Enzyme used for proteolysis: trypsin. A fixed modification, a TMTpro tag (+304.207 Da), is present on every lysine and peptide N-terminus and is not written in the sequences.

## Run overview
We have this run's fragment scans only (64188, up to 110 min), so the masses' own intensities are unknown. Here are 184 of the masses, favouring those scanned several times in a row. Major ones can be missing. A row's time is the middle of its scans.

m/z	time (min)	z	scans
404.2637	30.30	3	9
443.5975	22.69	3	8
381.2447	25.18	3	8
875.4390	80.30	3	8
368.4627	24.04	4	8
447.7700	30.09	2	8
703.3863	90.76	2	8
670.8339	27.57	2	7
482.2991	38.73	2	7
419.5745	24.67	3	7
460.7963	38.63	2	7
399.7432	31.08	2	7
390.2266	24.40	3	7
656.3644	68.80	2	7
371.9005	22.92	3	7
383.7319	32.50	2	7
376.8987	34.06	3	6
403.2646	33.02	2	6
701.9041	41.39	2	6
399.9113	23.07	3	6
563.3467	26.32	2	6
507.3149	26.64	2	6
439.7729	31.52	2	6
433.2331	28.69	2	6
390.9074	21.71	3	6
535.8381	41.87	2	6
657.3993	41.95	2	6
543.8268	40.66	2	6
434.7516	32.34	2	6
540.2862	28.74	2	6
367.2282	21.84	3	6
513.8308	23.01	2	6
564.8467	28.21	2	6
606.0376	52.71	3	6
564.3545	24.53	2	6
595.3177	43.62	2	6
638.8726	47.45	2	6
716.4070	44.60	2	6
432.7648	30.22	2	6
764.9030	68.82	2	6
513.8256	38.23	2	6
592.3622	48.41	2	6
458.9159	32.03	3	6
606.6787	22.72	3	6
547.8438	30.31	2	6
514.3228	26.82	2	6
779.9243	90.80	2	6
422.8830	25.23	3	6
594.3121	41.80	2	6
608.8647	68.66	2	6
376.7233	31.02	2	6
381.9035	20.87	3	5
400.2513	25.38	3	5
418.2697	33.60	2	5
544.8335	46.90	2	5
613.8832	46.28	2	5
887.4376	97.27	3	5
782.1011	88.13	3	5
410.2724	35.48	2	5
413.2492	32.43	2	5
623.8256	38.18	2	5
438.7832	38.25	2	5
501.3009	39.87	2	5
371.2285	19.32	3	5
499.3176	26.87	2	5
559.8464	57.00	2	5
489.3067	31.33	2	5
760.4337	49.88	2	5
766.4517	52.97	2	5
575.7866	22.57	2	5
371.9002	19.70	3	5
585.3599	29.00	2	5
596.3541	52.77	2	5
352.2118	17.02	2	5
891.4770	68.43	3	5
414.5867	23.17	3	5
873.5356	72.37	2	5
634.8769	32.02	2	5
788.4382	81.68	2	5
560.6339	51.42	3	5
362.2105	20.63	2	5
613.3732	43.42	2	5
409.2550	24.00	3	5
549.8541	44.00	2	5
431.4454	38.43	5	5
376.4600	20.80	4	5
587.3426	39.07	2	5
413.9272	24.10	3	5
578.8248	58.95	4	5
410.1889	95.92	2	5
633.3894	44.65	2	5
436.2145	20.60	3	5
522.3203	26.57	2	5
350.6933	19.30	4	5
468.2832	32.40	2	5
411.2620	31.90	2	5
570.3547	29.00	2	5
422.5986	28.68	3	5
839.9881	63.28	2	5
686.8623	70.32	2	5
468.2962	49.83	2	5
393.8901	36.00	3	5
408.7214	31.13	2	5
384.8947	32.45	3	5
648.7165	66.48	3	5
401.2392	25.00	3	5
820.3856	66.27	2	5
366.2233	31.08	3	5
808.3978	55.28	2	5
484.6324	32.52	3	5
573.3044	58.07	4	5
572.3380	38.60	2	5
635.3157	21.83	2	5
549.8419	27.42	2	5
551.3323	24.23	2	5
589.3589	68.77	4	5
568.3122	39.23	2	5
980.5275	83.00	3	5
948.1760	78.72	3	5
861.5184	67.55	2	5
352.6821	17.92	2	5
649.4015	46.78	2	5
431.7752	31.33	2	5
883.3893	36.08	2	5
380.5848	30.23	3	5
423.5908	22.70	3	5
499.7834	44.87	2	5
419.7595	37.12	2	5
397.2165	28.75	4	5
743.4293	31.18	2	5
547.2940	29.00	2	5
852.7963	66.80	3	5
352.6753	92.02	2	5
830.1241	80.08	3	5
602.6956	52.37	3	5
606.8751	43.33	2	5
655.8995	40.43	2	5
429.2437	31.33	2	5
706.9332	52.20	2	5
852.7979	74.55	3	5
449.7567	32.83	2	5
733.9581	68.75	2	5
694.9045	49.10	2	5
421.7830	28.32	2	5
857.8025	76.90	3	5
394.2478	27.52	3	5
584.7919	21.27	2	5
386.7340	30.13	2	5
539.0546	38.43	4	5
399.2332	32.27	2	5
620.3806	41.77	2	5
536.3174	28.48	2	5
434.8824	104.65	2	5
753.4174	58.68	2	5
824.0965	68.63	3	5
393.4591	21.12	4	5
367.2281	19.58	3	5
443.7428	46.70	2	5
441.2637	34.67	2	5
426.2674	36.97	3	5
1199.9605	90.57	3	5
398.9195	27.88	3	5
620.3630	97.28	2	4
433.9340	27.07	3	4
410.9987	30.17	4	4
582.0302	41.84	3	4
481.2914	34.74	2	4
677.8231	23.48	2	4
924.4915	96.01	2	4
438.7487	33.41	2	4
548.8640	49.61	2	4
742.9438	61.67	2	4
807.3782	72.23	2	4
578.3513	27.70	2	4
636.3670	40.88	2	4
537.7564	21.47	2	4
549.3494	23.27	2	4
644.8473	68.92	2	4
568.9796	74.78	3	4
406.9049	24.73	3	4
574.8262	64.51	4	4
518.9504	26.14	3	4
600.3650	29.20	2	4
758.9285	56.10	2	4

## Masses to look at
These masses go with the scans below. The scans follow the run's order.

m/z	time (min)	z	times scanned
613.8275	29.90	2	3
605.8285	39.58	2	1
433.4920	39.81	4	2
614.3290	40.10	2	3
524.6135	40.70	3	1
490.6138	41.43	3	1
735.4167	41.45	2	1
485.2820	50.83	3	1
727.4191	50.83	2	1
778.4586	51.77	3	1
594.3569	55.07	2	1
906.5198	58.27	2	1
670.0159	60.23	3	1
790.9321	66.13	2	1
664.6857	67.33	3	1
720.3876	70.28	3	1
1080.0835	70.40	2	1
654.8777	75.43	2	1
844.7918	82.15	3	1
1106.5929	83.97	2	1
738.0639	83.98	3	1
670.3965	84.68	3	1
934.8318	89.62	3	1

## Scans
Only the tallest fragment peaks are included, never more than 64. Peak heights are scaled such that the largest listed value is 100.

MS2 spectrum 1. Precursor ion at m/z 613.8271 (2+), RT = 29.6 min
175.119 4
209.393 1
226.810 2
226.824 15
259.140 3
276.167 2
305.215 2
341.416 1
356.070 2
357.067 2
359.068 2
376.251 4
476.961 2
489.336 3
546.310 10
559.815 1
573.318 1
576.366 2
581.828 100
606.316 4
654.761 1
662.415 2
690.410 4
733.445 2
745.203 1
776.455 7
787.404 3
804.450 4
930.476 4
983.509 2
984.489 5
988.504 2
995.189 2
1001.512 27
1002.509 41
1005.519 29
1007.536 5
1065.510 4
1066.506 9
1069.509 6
Assigned peaks:
ion	m/z
y1	175.119
y2-NH3	259.140
y2	276.167
cleaved tag	305.215
b1	376.251
b2	489.336
b3	576.366
precursor-CH4SO^2	581.828
a4	662.415
b4	690.410
a5	776.455
y7-CH4SO	787.404
b5	804.450
Suggested sequence: ALSNNM[+15.9949]TR
Probability correct: 0.90

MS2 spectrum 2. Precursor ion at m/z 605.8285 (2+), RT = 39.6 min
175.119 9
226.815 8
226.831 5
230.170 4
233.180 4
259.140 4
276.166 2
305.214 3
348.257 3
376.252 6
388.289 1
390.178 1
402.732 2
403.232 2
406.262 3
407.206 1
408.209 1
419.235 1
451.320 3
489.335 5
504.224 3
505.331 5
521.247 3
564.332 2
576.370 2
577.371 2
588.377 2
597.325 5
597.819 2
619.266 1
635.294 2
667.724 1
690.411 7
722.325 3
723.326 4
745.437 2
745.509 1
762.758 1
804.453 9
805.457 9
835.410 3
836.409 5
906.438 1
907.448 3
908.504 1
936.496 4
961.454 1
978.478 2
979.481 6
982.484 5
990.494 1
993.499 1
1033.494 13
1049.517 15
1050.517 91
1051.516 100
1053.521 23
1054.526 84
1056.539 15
Relative to scan 1, this peptide measures about 16.00 Da lighter. Shared peaks include that scan's b1, b2, b3, b4, b5, y1 and y2.
Assigned peaks:
ion	m/z
y1	175.119
y2-NH3	259.140
y2	276.166
cleaved tag	305.214
a1	348.257
b1	376.252
y3-NH3	390.178
y3	407.206
b2	489.335
y4-NH3	504.224
y4	521.247
b3	576.370
y5	635.294
b4	690.411
y6	722.325
b5	804.453
y7	835.410
Suggested sequence: ALSNNMTR
Probability correct: 0.90

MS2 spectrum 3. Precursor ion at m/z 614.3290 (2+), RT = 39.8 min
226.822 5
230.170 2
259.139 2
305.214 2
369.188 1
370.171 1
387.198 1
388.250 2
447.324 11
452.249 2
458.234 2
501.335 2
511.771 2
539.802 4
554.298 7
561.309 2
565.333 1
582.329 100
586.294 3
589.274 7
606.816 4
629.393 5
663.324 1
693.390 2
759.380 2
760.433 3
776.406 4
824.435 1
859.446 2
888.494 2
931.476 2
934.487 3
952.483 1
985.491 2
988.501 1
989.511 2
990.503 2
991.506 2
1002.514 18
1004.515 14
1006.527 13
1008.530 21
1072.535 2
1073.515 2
Assigned peaks:
ion	m/z
y2-NH3	259.139
cleaved tag	305.214
y3-NH3	387.198
b1	452.249
b2-CH4SO	501.335
b2	565.333
precursor-CH4SO^2	582.329
b3-CH4SO	629.393
y5	663.324
b3	693.390
y6-NH3	759.380
b4-CH4SO	760.433
y6	776.406
b4	824.435
b5-CH4SO	888.494
b5-H2O	934.487
b5	952.483
Suggested sequence: M[+15.9949]IQMQTR
Probability correct: 0.90

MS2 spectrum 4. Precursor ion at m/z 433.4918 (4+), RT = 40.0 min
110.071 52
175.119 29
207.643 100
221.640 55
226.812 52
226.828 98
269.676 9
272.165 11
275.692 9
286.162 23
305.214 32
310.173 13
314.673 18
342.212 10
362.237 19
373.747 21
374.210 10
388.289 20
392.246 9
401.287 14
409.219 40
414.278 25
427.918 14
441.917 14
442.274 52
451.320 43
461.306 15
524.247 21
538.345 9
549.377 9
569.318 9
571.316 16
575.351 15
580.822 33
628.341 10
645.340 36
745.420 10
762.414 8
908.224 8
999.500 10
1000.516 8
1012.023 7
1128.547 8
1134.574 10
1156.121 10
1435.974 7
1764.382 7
Assigned peaks:
ion	m/z
Imm-H	110.071
y1	175.119
b1^2	221.640
b2^2	286.162
cleaved tag	305.214
b3^2	314.673
y3	409.219
a1	414.278
b1	442.274
y4	524.247
b2	571.316
y7^2	580.822
b3	628.341
y8^2	645.340
Suggested sequence: HEGFKDAYR
Probability correct: 0.99

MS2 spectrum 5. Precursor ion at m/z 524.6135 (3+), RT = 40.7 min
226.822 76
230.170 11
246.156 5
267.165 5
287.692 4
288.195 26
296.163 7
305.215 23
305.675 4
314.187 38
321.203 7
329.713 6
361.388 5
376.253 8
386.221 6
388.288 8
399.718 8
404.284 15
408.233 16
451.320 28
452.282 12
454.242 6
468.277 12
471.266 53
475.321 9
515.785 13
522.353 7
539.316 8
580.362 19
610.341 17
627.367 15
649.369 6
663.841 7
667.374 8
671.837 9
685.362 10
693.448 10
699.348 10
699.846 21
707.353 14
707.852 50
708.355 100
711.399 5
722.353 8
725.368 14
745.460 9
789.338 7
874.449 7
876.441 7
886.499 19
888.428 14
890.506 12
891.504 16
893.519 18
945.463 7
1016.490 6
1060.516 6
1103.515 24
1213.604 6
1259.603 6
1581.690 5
Assigned peaks:
ion	m/z
y2	246.156
cleaved tag	305.215
y5-NH3^2	305.675
y5^2	314.187
b1	452.282
y4-NH3	454.242
y4	471.266
b2	539.316
y5-NH3	610.341
y5	627.367
b8^2	663.841
b3	667.374
y6-NH3	725.368
y7-NH3	888.428
b5	945.463
y8-NH3	1016.490
y9-NH3	1103.515
Suggested sequence: FSQYDRPQAR
Probability correct: 0.99

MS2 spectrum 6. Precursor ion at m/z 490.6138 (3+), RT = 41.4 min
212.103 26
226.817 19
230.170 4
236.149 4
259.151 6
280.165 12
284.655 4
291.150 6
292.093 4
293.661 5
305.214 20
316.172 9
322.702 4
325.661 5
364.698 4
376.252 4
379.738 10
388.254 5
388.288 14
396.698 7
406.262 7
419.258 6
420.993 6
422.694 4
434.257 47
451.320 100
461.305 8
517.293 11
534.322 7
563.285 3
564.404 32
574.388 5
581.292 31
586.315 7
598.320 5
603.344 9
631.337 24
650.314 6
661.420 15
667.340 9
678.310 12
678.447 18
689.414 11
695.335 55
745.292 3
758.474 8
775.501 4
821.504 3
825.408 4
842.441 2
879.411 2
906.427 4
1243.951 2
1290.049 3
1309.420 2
Assigned peaks:
ion	m/z
NP internal	212.103
cleaved tag	305.214
y4-NH3^2	379.738
y4^2	388.254
a1	406.262
b1	434.257
y1	451.320
b2-CH4SO	517.293
b2-H2O	563.285
y2	564.404
b2	581.292
b3-CH4SO	631.337
y3-NH3	661.420
a3	667.340
b3-NH3	678.310
y3	678.447
b3	695.335
y4-NH3	758.474
y4	775.501
b5	906.427
Suggested sequence: EM[+15.9949]NPNIK
Probability correct: 0.99

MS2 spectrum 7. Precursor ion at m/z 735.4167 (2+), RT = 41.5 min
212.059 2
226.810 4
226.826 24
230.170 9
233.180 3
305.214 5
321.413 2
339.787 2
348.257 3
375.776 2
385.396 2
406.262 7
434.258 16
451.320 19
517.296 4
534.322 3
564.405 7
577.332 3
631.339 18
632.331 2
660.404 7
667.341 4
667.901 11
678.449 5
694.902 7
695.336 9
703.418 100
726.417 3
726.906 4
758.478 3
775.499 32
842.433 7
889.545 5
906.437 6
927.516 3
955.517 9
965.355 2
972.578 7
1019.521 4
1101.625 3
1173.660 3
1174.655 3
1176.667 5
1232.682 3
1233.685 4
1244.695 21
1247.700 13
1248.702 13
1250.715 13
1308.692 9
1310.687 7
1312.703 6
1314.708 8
The same neutral mass as scan 6, at another charge and at about the same time. Shared peaks include that scan's b1, b3, b5, y1, y2, y3 and y4.
Assigned peaks:
ion	m/z
cleaved tag	305.214
a1	406.262
b1	434.258
y1	451.320
b2-CH4SO	517.296
y2	564.405
b3-CH4SO	631.339
a3	667.341
y3	678.449
b3	695.336
precursor-CH4SO^2	703.418
precursor-H2O^2	726.417
precursor-NH3^2	726.906
y4-NH3	758.478
y4	775.499
b5-CH4SO	842.433
y5	889.545
b5	906.437
b6-CH4SO	955.517
y6-CH4SO	972.578
b6	1019.521
Suggested sequence: EM[+15.9949]NPNIK
Probability correct: 0.99

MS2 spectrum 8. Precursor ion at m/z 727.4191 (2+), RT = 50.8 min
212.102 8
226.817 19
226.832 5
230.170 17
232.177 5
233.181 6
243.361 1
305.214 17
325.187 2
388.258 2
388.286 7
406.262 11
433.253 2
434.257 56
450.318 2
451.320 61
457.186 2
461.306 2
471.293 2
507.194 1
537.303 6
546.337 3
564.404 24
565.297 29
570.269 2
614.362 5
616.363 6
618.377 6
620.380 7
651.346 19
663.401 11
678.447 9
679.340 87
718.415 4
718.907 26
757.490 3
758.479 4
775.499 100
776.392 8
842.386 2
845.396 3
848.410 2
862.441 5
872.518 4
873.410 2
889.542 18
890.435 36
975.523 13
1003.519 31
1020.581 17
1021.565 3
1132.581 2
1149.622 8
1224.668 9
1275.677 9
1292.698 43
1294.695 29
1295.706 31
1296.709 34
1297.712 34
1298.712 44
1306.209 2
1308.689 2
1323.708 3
Relative to scan 7, this peptide measures about 16.00 Da lighter. The peaks in common include that scan's b1, y1, y2, y3, y4 and y5. Shifted by that mass: that scan's b3 to 679.340, b5 to 890.435, b6 to 1003.519.
Assigned peaks:
ion	m/z
NP internal	212.102
cleaved tag	305.214
PNI internal	325.187
y4^2	388.258
a1	406.262
b1	434.257
y1	451.320
MNPN internal	457.186
a2	537.303
y2	564.404
b2	565.297
a3	651.346
y3	678.447
b3	679.340
precursor-H2O^2	718.415
precursor-NH3^2	718.907
y4-H2O	757.490
y4-NH3	758.479
y4	775.499
b4	776.392
a5	862.441
y5-NH3	872.518
b5-NH3	873.410
y5	889.542
b5	890.435
a6	975.523
b6	1003.519
y6	1020.581
Suggested sequence: EMNPNIK
Probability correct: 0.99

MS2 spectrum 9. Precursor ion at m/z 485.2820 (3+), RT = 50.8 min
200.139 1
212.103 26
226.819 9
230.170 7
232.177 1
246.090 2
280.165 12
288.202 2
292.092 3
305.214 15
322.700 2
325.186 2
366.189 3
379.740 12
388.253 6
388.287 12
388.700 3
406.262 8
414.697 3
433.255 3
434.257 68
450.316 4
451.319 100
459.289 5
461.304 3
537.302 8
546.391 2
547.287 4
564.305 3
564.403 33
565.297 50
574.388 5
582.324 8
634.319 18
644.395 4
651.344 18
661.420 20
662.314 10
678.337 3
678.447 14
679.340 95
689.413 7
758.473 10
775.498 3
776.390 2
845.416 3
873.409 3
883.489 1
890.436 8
The same neutral mass as scan 8, in a different charge state and at about the same time. The peaks in common include that scan's b3, b4, b5, y1, y2, y3, y4 and y4^2.
Assigned peaks:
ion	m/z
NP internal	212.103
MN internal	246.090
cleaved tag	305.214
PNI internal	325.186
y4-NH3^2	379.740
y4^2	388.253
a1	406.262
b1	434.257
y1	451.319
a2	537.302
y2-H2O	546.391
b2-H2O	547.287
y2	564.403
b2	565.297
a3	651.344
y3-NH3	661.420
b3-NH3	662.314
y3	678.447
b3	679.340
y4-NH3	758.473
y4	775.498
b4	776.390
b5-NH3	873.409
b5	890.436
Suggested sequence: EMNPNIK
Probability correct: 0.99

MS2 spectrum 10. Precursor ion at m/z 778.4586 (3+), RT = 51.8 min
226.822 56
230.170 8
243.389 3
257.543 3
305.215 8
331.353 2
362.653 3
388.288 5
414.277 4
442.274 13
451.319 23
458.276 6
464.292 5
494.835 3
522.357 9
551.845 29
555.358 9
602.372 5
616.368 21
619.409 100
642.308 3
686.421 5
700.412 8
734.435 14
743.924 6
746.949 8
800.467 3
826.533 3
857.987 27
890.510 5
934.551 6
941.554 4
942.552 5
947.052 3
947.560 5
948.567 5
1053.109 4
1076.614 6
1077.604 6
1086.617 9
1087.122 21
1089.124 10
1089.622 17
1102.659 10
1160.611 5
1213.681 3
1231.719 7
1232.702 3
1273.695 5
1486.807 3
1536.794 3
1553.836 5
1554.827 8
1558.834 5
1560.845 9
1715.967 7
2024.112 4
Assigned peaks:
ion	m/z
cleaved tag	305.215
a1	414.277
b1	442.274
y1	451.319
y2	522.357
b4^2	551.845
b2	555.358
b5^2	616.368
y3	619.409
b7^2	700.412
y4	734.435
b8^2	743.924
b9^2	800.467
b10^2	857.987
y6	934.551
y9-H2O	1213.681
b5	1231.719
Suggested sequence: HIKDEPASLDPAK
Probability correct: 0.99

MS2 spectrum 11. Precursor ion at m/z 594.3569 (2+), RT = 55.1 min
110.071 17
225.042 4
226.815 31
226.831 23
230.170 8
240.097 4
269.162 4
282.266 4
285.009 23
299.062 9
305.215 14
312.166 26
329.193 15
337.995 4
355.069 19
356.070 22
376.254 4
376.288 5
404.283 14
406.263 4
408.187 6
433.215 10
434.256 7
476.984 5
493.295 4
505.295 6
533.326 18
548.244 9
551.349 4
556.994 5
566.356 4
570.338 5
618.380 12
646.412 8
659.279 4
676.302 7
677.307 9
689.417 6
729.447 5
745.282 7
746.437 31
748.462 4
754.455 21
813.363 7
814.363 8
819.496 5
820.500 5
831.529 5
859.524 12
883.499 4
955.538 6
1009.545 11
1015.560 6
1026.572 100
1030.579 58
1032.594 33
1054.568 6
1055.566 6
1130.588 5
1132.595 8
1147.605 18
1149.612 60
Assigned peaks:
ion	m/z
cleaved tag	305.215
y3-NH3	312.166
y3	329.193
a1	406.263
b1	434.256
b2	505.295
y6	570.338
b3	618.380
b4	689.417
b5	746.437
y8	754.455
a6	831.529
b6	859.524
Suggested sequence: EALAGLPGR
Probability correct: 0.99
Looks chimeric with: VELTAFHQDGSNR, 3+, precursor 593.31. Ions: y4 433.215, b2 533.326, y5 548.244, b3 646.412, y6 676.302, y7 813.363

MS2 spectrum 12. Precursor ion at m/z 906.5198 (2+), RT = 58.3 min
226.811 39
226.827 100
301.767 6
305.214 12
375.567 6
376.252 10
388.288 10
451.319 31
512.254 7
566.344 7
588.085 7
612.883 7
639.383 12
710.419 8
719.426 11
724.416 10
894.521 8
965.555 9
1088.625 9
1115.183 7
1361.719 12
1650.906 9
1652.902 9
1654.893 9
Assigned peaks:
ion	m/z
cleaved tag	305.214
b1	376.252
y1	451.319
y2	566.344
b4	719.426
y4	724.416
y6	894.521
y7	965.555
b8	1088.625
b11	1361.719
Suggested sequence: ATLEQAGLSADK
Probability correct: 0.99

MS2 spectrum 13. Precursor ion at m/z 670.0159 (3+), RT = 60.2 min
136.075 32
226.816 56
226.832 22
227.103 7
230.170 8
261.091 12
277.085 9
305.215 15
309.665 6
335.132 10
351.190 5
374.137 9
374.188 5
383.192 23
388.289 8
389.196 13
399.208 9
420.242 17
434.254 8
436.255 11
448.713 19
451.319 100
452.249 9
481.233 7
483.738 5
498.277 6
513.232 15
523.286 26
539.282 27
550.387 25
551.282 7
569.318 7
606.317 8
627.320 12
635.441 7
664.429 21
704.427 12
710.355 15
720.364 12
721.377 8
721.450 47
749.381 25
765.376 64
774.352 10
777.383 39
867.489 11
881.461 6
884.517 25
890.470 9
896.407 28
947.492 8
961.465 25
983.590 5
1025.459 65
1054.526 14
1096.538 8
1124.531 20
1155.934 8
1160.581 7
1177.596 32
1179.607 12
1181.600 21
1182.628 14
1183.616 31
Assigned peaks:
ion	m/z
Imm-Y	136.075
PE internal	227.103
EM internal	261.091
cleaved tag	305.215
YGN internal	335.132
y5-NH3^2	434.254
y1	451.319
b1	452.249
b2	539.282
y2	550.387
y3	664.429
y4-NH3	704.427
y4	721.450
b4	765.376
y5-NH3	867.489
y5	884.517
b5	896.407
b6-CH4SO	961.465
y6	983.590
b6	1025.459
a7	1096.538
b7	1124.531
Suggested sequence: M[+15.9949]SPEMEVYGNVK
Probability correct: 0.90

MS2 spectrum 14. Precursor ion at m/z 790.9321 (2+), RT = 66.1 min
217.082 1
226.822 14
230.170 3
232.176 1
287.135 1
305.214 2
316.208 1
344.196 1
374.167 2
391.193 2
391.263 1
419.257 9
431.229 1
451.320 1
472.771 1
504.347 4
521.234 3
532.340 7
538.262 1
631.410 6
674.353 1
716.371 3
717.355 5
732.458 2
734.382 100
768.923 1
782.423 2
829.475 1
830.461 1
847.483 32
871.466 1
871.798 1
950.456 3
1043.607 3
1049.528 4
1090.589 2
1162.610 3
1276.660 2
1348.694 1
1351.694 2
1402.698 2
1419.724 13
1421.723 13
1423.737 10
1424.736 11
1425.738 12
Assigned peaks:
ion	m/z
TD internal	217.082
y2-NH3	287.135
cleaved tag	305.214
PVF internal	344.196
y3-NH3	374.167
y3	391.193
a1	391.263
b1	419.257
PVFS internal	431.229
a2	504.347
y4-NH3	521.234
b2	532.340
y4	538.262
b3	631.410
y6-H2O	716.371
y6-NH3	717.355
b4	732.458
y6	734.382
precursor-NH3^2	782.423
b5-H2O	829.475
b5-NH3	830.461
b5	847.483
y8	950.456
b7	1043.607
y9	1049.528
y10	1162.610
Suggested sequence: NIVTDPVFSER
Probability correct: 0.99

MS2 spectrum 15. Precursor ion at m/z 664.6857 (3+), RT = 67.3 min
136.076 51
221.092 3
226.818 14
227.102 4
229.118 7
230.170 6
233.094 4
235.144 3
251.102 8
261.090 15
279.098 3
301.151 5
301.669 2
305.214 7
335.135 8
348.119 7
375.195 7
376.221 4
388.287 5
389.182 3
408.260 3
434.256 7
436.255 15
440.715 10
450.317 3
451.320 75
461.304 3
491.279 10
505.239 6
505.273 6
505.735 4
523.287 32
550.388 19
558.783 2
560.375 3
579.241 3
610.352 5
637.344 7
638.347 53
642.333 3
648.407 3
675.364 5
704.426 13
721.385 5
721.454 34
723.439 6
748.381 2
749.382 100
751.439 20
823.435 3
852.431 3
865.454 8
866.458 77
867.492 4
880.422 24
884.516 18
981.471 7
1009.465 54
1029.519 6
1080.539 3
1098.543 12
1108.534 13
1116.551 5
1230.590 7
Against scan 13, this peptide measures about 15.99 Da lighter. The peaks in common include scan 13's y1, y2, y4 and y5. Shifted by that mass: scan 13's b1 to 436.255, b2 to 523.287, b4 to 749.382, b5 to 880.422, b6 to 1009.465.
Assigned peaks:
ion	m/z
Imm-Y	136.076
YG internal	221.092
PE internal	227.102
EV internal	229.118
EM-CO internal	233.094
EM internal	261.090
cleaved tag	305.214
YGN internal	335.135
a1	408.260
b1	436.255
y1	451.320
b2-H2O	505.273
b2	523.287
y2	550.388
y4-NH3	704.426
a4	721.385
y4	721.454
b4	749.382
a5	852.431
y5-NH3	867.492
b5	880.422
y5	884.516
a6	981.471
b6	1009.465
a7	1080.539
b7	1108.534
Suggested sequence: MSPEMEVYGNVK
Probability correct: 0.99

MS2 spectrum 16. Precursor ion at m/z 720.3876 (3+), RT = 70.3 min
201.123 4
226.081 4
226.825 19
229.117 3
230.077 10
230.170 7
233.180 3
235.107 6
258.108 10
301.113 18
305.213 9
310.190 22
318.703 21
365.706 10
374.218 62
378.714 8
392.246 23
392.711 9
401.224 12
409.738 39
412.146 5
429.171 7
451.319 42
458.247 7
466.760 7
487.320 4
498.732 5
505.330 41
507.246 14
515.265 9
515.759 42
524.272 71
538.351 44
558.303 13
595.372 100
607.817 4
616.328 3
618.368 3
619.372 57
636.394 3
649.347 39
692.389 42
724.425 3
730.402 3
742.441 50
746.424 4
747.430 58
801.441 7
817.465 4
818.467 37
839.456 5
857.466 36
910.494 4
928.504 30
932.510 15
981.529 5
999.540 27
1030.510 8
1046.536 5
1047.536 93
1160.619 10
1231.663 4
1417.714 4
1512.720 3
Assigned peaks:
ion	m/z
DI-CO internal	201.123
DI internal	229.117
ND internal	230.077
AAD internal	258.108
AND internal	301.113
cleaved tag	305.213
b1	392.246
QAND internal	429.171
y1	451.319
b2-H2O	487.320
b2	505.330
y2	538.351
y3	595.372
b3	619.372
y4-H2O	724.425
b4-NH3	730.402
y4	742.441
b4	747.430
b5-NH3	801.441
b5	818.467
y5-H2O	839.456
y5	857.466
y6-H2O	910.494
y6	928.504
b6	932.510
y7-H2O	981.529
y7	999.540
b7-NH3	1030.510
b7	1047.536
b8	1160.619
b9	1231.663
b11	1417.714
Suggested sequence: SLNQANDIAADFGSK
Probability correct: 0.99

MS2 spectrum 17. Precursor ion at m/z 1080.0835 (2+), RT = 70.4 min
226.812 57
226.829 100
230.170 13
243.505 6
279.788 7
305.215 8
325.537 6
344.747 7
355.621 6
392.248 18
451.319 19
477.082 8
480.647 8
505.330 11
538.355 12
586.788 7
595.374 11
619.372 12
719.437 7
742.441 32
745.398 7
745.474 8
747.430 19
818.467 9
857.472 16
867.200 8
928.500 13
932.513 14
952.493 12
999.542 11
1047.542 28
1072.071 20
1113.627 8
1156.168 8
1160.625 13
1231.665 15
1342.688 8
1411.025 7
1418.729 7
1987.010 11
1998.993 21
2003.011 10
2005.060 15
Same neutral mass as scan 16, at another charge and at about the same time. The peaks in common include that scan's b9, y1, y2, y3, y4, y5, y6 and y7.
Assigned peaks:
ion	m/z
cleaved tag	305.215
b1	392.248
y1	451.319
b2	505.330
y2	538.355
y3	595.374
b3	619.372
a4	719.437
y4	742.441
b4	747.430
b5	818.467
y5	857.472
y6	928.500
b6	932.513
y7	999.542
b7	1047.542
b8	1160.625
b9	1231.665
Suggested sequence: SLNQANDIAADFGSK
Probability correct: 0.99

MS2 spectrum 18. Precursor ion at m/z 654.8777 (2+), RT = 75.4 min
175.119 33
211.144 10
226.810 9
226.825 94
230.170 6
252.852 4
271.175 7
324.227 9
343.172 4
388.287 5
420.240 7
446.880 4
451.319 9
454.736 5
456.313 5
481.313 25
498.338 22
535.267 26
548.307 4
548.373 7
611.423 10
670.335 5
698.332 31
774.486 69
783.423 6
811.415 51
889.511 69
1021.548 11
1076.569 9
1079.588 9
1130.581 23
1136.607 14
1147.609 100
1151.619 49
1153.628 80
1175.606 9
Assigned peaks:
ion	m/z
y1	175.119
LP internal	211.144
y2-NH3	271.175
LPL internal	324.227
b1	420.240
y4-NH3	481.313
y4	498.338
b2	535.267
y5	611.423
a3	670.335
b3	698.332
y6	774.486
a4	783.423
b4	811.415
y7	889.511
b6	1021.548
Suggested sequence: DDYLPLIR
Probability correct: 0.99

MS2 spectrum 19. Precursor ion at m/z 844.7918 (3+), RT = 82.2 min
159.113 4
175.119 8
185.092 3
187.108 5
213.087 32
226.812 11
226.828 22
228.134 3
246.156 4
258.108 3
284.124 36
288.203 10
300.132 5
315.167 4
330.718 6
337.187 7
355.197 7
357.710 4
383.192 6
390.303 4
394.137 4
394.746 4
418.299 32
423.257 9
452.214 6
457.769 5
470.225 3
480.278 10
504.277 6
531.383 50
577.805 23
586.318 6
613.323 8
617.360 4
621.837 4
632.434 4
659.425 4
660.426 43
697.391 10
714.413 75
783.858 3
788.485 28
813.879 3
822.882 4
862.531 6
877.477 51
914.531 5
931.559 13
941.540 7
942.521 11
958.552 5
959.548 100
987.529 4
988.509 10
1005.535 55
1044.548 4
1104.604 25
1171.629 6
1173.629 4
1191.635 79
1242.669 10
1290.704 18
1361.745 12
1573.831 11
Assigned peaks:
ion	m/z
VS-CO internal	159.113
y1	175.119
PD-CO internal	185.092
VS internal	187.108
PD internal	213.087
VQ internal	228.134
EQ internal	258.108
PDA internal	284.124
y2	288.203
QGN internal	300.132
SVQ internal	315.167
y6^2	357.710
PDAV internal	383.192
a1	390.303
b1	418.299
PDAVS internal	470.225
y4	504.277
b2	531.383
y5	617.360
a3	632.434
b3	660.426
y6-NH3	697.391
y6	714.413
b4	788.485
y7	877.477
a6	931.559
b6-H2O	941.540
b6-NH3	942.521
b6	959.548
y8-H2O	987.529
y8-NH3	988.509
y8	1005.535
y9	1104.604
b8	1171.629
y10-H2O	1173.629
y10	1191.635
b9	1242.669
y11	1290.704
y12	1361.745
y14	1573.831
Suggested sequence: LIEQGNPDAVSVQYPLSELR
Probability correct: 0.99

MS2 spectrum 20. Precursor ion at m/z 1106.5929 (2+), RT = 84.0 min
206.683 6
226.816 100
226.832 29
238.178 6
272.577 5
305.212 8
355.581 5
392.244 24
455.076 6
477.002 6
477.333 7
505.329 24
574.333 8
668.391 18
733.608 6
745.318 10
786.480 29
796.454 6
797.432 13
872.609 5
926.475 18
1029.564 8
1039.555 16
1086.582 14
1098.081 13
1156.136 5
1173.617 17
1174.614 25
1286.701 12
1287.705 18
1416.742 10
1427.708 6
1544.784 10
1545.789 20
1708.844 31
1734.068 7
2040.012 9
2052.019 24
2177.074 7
Assigned peaks:
ion	m/z
cleaved tag	305.212
b1	392.244
a2	477.333
b2	505.329
y5	574.333
b3	668.391
y7	786.480
b4	797.432
b5	926.475
y10	1029.564
b6	1039.555
y11	1086.582
precursor-NH3^2	1098.081
y12	1173.617
y12 M+1	1174.614
y13	1286.701
y13 M+1	1287.705
y15	1544.784
Suggested sequence: SIYEELSGGADVIQLGTR
Probability correct: 0.99

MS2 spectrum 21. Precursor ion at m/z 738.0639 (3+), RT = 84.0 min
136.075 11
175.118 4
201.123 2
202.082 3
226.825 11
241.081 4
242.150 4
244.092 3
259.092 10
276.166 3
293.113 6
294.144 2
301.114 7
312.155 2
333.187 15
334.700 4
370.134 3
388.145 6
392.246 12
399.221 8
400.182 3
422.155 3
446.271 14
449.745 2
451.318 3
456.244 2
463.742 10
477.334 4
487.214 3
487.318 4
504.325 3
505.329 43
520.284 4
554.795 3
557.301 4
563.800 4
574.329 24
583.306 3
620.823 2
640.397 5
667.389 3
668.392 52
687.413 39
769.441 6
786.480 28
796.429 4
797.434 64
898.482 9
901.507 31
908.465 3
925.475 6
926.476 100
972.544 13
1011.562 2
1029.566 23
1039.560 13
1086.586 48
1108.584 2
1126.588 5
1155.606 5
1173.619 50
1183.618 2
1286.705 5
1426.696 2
The same neutral mass as scan 20, at another charge and at about the same time. Shared peaks include scan 20's b5, b6, y5, y7, y10, y11, y12 and y13.
Assigned peaks:
ion	m/z
Imm-Y	136.075
y1	175.118
LS internal	201.123
SGG internal	202.082
EE-H2O internal	241.081
IQ internal	242.150
GAD internal	244.092
EE internal	259.092
y2	276.166
YE internal	293.113
GGAD internal	301.114
y3	333.187
b1	392.246
ADVI internal	399.221
YEE internal	422.155
y4	446.271
DVIQ internal	456.244
a2	477.334
b2-H2O	487.318
b2	505.329
y5-NH3	557.301
y5	574.329
a3	640.397
b3	668.392
y6	687.413
a4	769.441
y7	786.480
b4	797.434
a5	898.482
y8	901.507
b5-H2O	908.465
b5	926.476
y9	972.544
y10-H2O	1011.562
y10	1029.566
b6	1039.560
y11	1086.586
b7-H2O	1108.584
b7	1126.588
y12-H2O	1155.606
y12	1173.619
b8	1183.618
y13	1286.705
b11	1426.696
Suggested sequence: SIYEELSGGADVIQLGTR
Probability correct: 0.99

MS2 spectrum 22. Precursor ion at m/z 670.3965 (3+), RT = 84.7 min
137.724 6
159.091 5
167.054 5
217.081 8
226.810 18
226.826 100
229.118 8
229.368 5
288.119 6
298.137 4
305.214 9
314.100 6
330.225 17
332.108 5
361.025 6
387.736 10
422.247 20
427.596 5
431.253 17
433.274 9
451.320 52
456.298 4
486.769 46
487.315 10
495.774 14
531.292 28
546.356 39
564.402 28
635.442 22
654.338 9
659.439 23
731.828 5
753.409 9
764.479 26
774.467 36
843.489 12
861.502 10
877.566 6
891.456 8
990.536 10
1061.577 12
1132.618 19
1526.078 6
Assigned peaks:
ion	m/z
SQ[+0.9840] internal	217.081
ID internal	229.118
SQ[+0.9840]A internal	288.119
cleaved tag	305.214
DSQ[+0.9840]-H2O internal	314.100
DSQ[+0.9840] internal	332.108
b2	433.274
y1	451.320
b3	546.356
y2	564.402
y3	635.442
b4	659.439
y4	764.479
b5	774.467
b6-H2O	843.489
b6	861.502
y5	877.566
b7	990.536
b8	1061.577
b9	1132.618
Suggested sequence: GALIDSQ[+0.9840]AAIEALK
Probability correct: 0.99

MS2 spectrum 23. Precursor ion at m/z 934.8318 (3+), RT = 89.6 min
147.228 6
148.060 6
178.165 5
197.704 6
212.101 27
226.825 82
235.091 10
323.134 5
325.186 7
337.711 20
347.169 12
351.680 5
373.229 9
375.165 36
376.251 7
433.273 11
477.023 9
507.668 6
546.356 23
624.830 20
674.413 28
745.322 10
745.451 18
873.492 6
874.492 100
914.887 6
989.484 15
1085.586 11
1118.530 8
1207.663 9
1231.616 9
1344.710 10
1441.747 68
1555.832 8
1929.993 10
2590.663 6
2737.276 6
Assigned peaks:
ion	m/z
y1	148.060
PN internal	212.101
y2	235.091
PNY internal	375.165
b1	376.251
b2	433.273
b3	546.356
b4	674.413
b5	745.451
b6	874.492
y8	989.484
b8	1085.586
y9	1118.530
y10	1231.616
y11	1344.710
y12	1441.747
Suggested sequence: AGLQAEPNYLPLLELRDQLESE
Probability correct: 0.99

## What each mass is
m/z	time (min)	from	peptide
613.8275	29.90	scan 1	ALSNNM[+15.9949]TR
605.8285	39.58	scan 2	ALSNNMTR
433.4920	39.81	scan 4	HEGFKDAYR
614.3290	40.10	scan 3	M[+15.9949]IQMQTR
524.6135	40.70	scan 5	FSQYDRPQAR
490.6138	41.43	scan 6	EM[+15.9949]NPNIK
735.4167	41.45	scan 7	EM[+15.9949]NPNIK
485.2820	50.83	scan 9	EMNPNIK
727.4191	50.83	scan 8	EMNPNIK
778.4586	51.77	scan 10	HIKDEPASLDPAK
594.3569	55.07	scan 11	EALAGLPGR
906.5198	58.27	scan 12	ATLEQAGLSADK
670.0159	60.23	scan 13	M[+15.9949]SPEMEVYGNVK
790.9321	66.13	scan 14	NIVTDPVFSER
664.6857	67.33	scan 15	MSPEMEVYGNVK
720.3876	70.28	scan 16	SLNQANDIAADFGSK
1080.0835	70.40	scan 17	SLNQANDIAADFGSK
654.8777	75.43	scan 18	DDYLPLIR
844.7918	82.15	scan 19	LIEQGNPDAVSVQYPLSELR
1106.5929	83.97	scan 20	SIYEELSGGADVIQLGTR
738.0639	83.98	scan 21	SIYEELSGGADVIQLGTR
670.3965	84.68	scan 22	GALIDSQ[+0.9840]AAIEALK
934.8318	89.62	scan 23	AGLQAEPNYLPLLELRDQLESE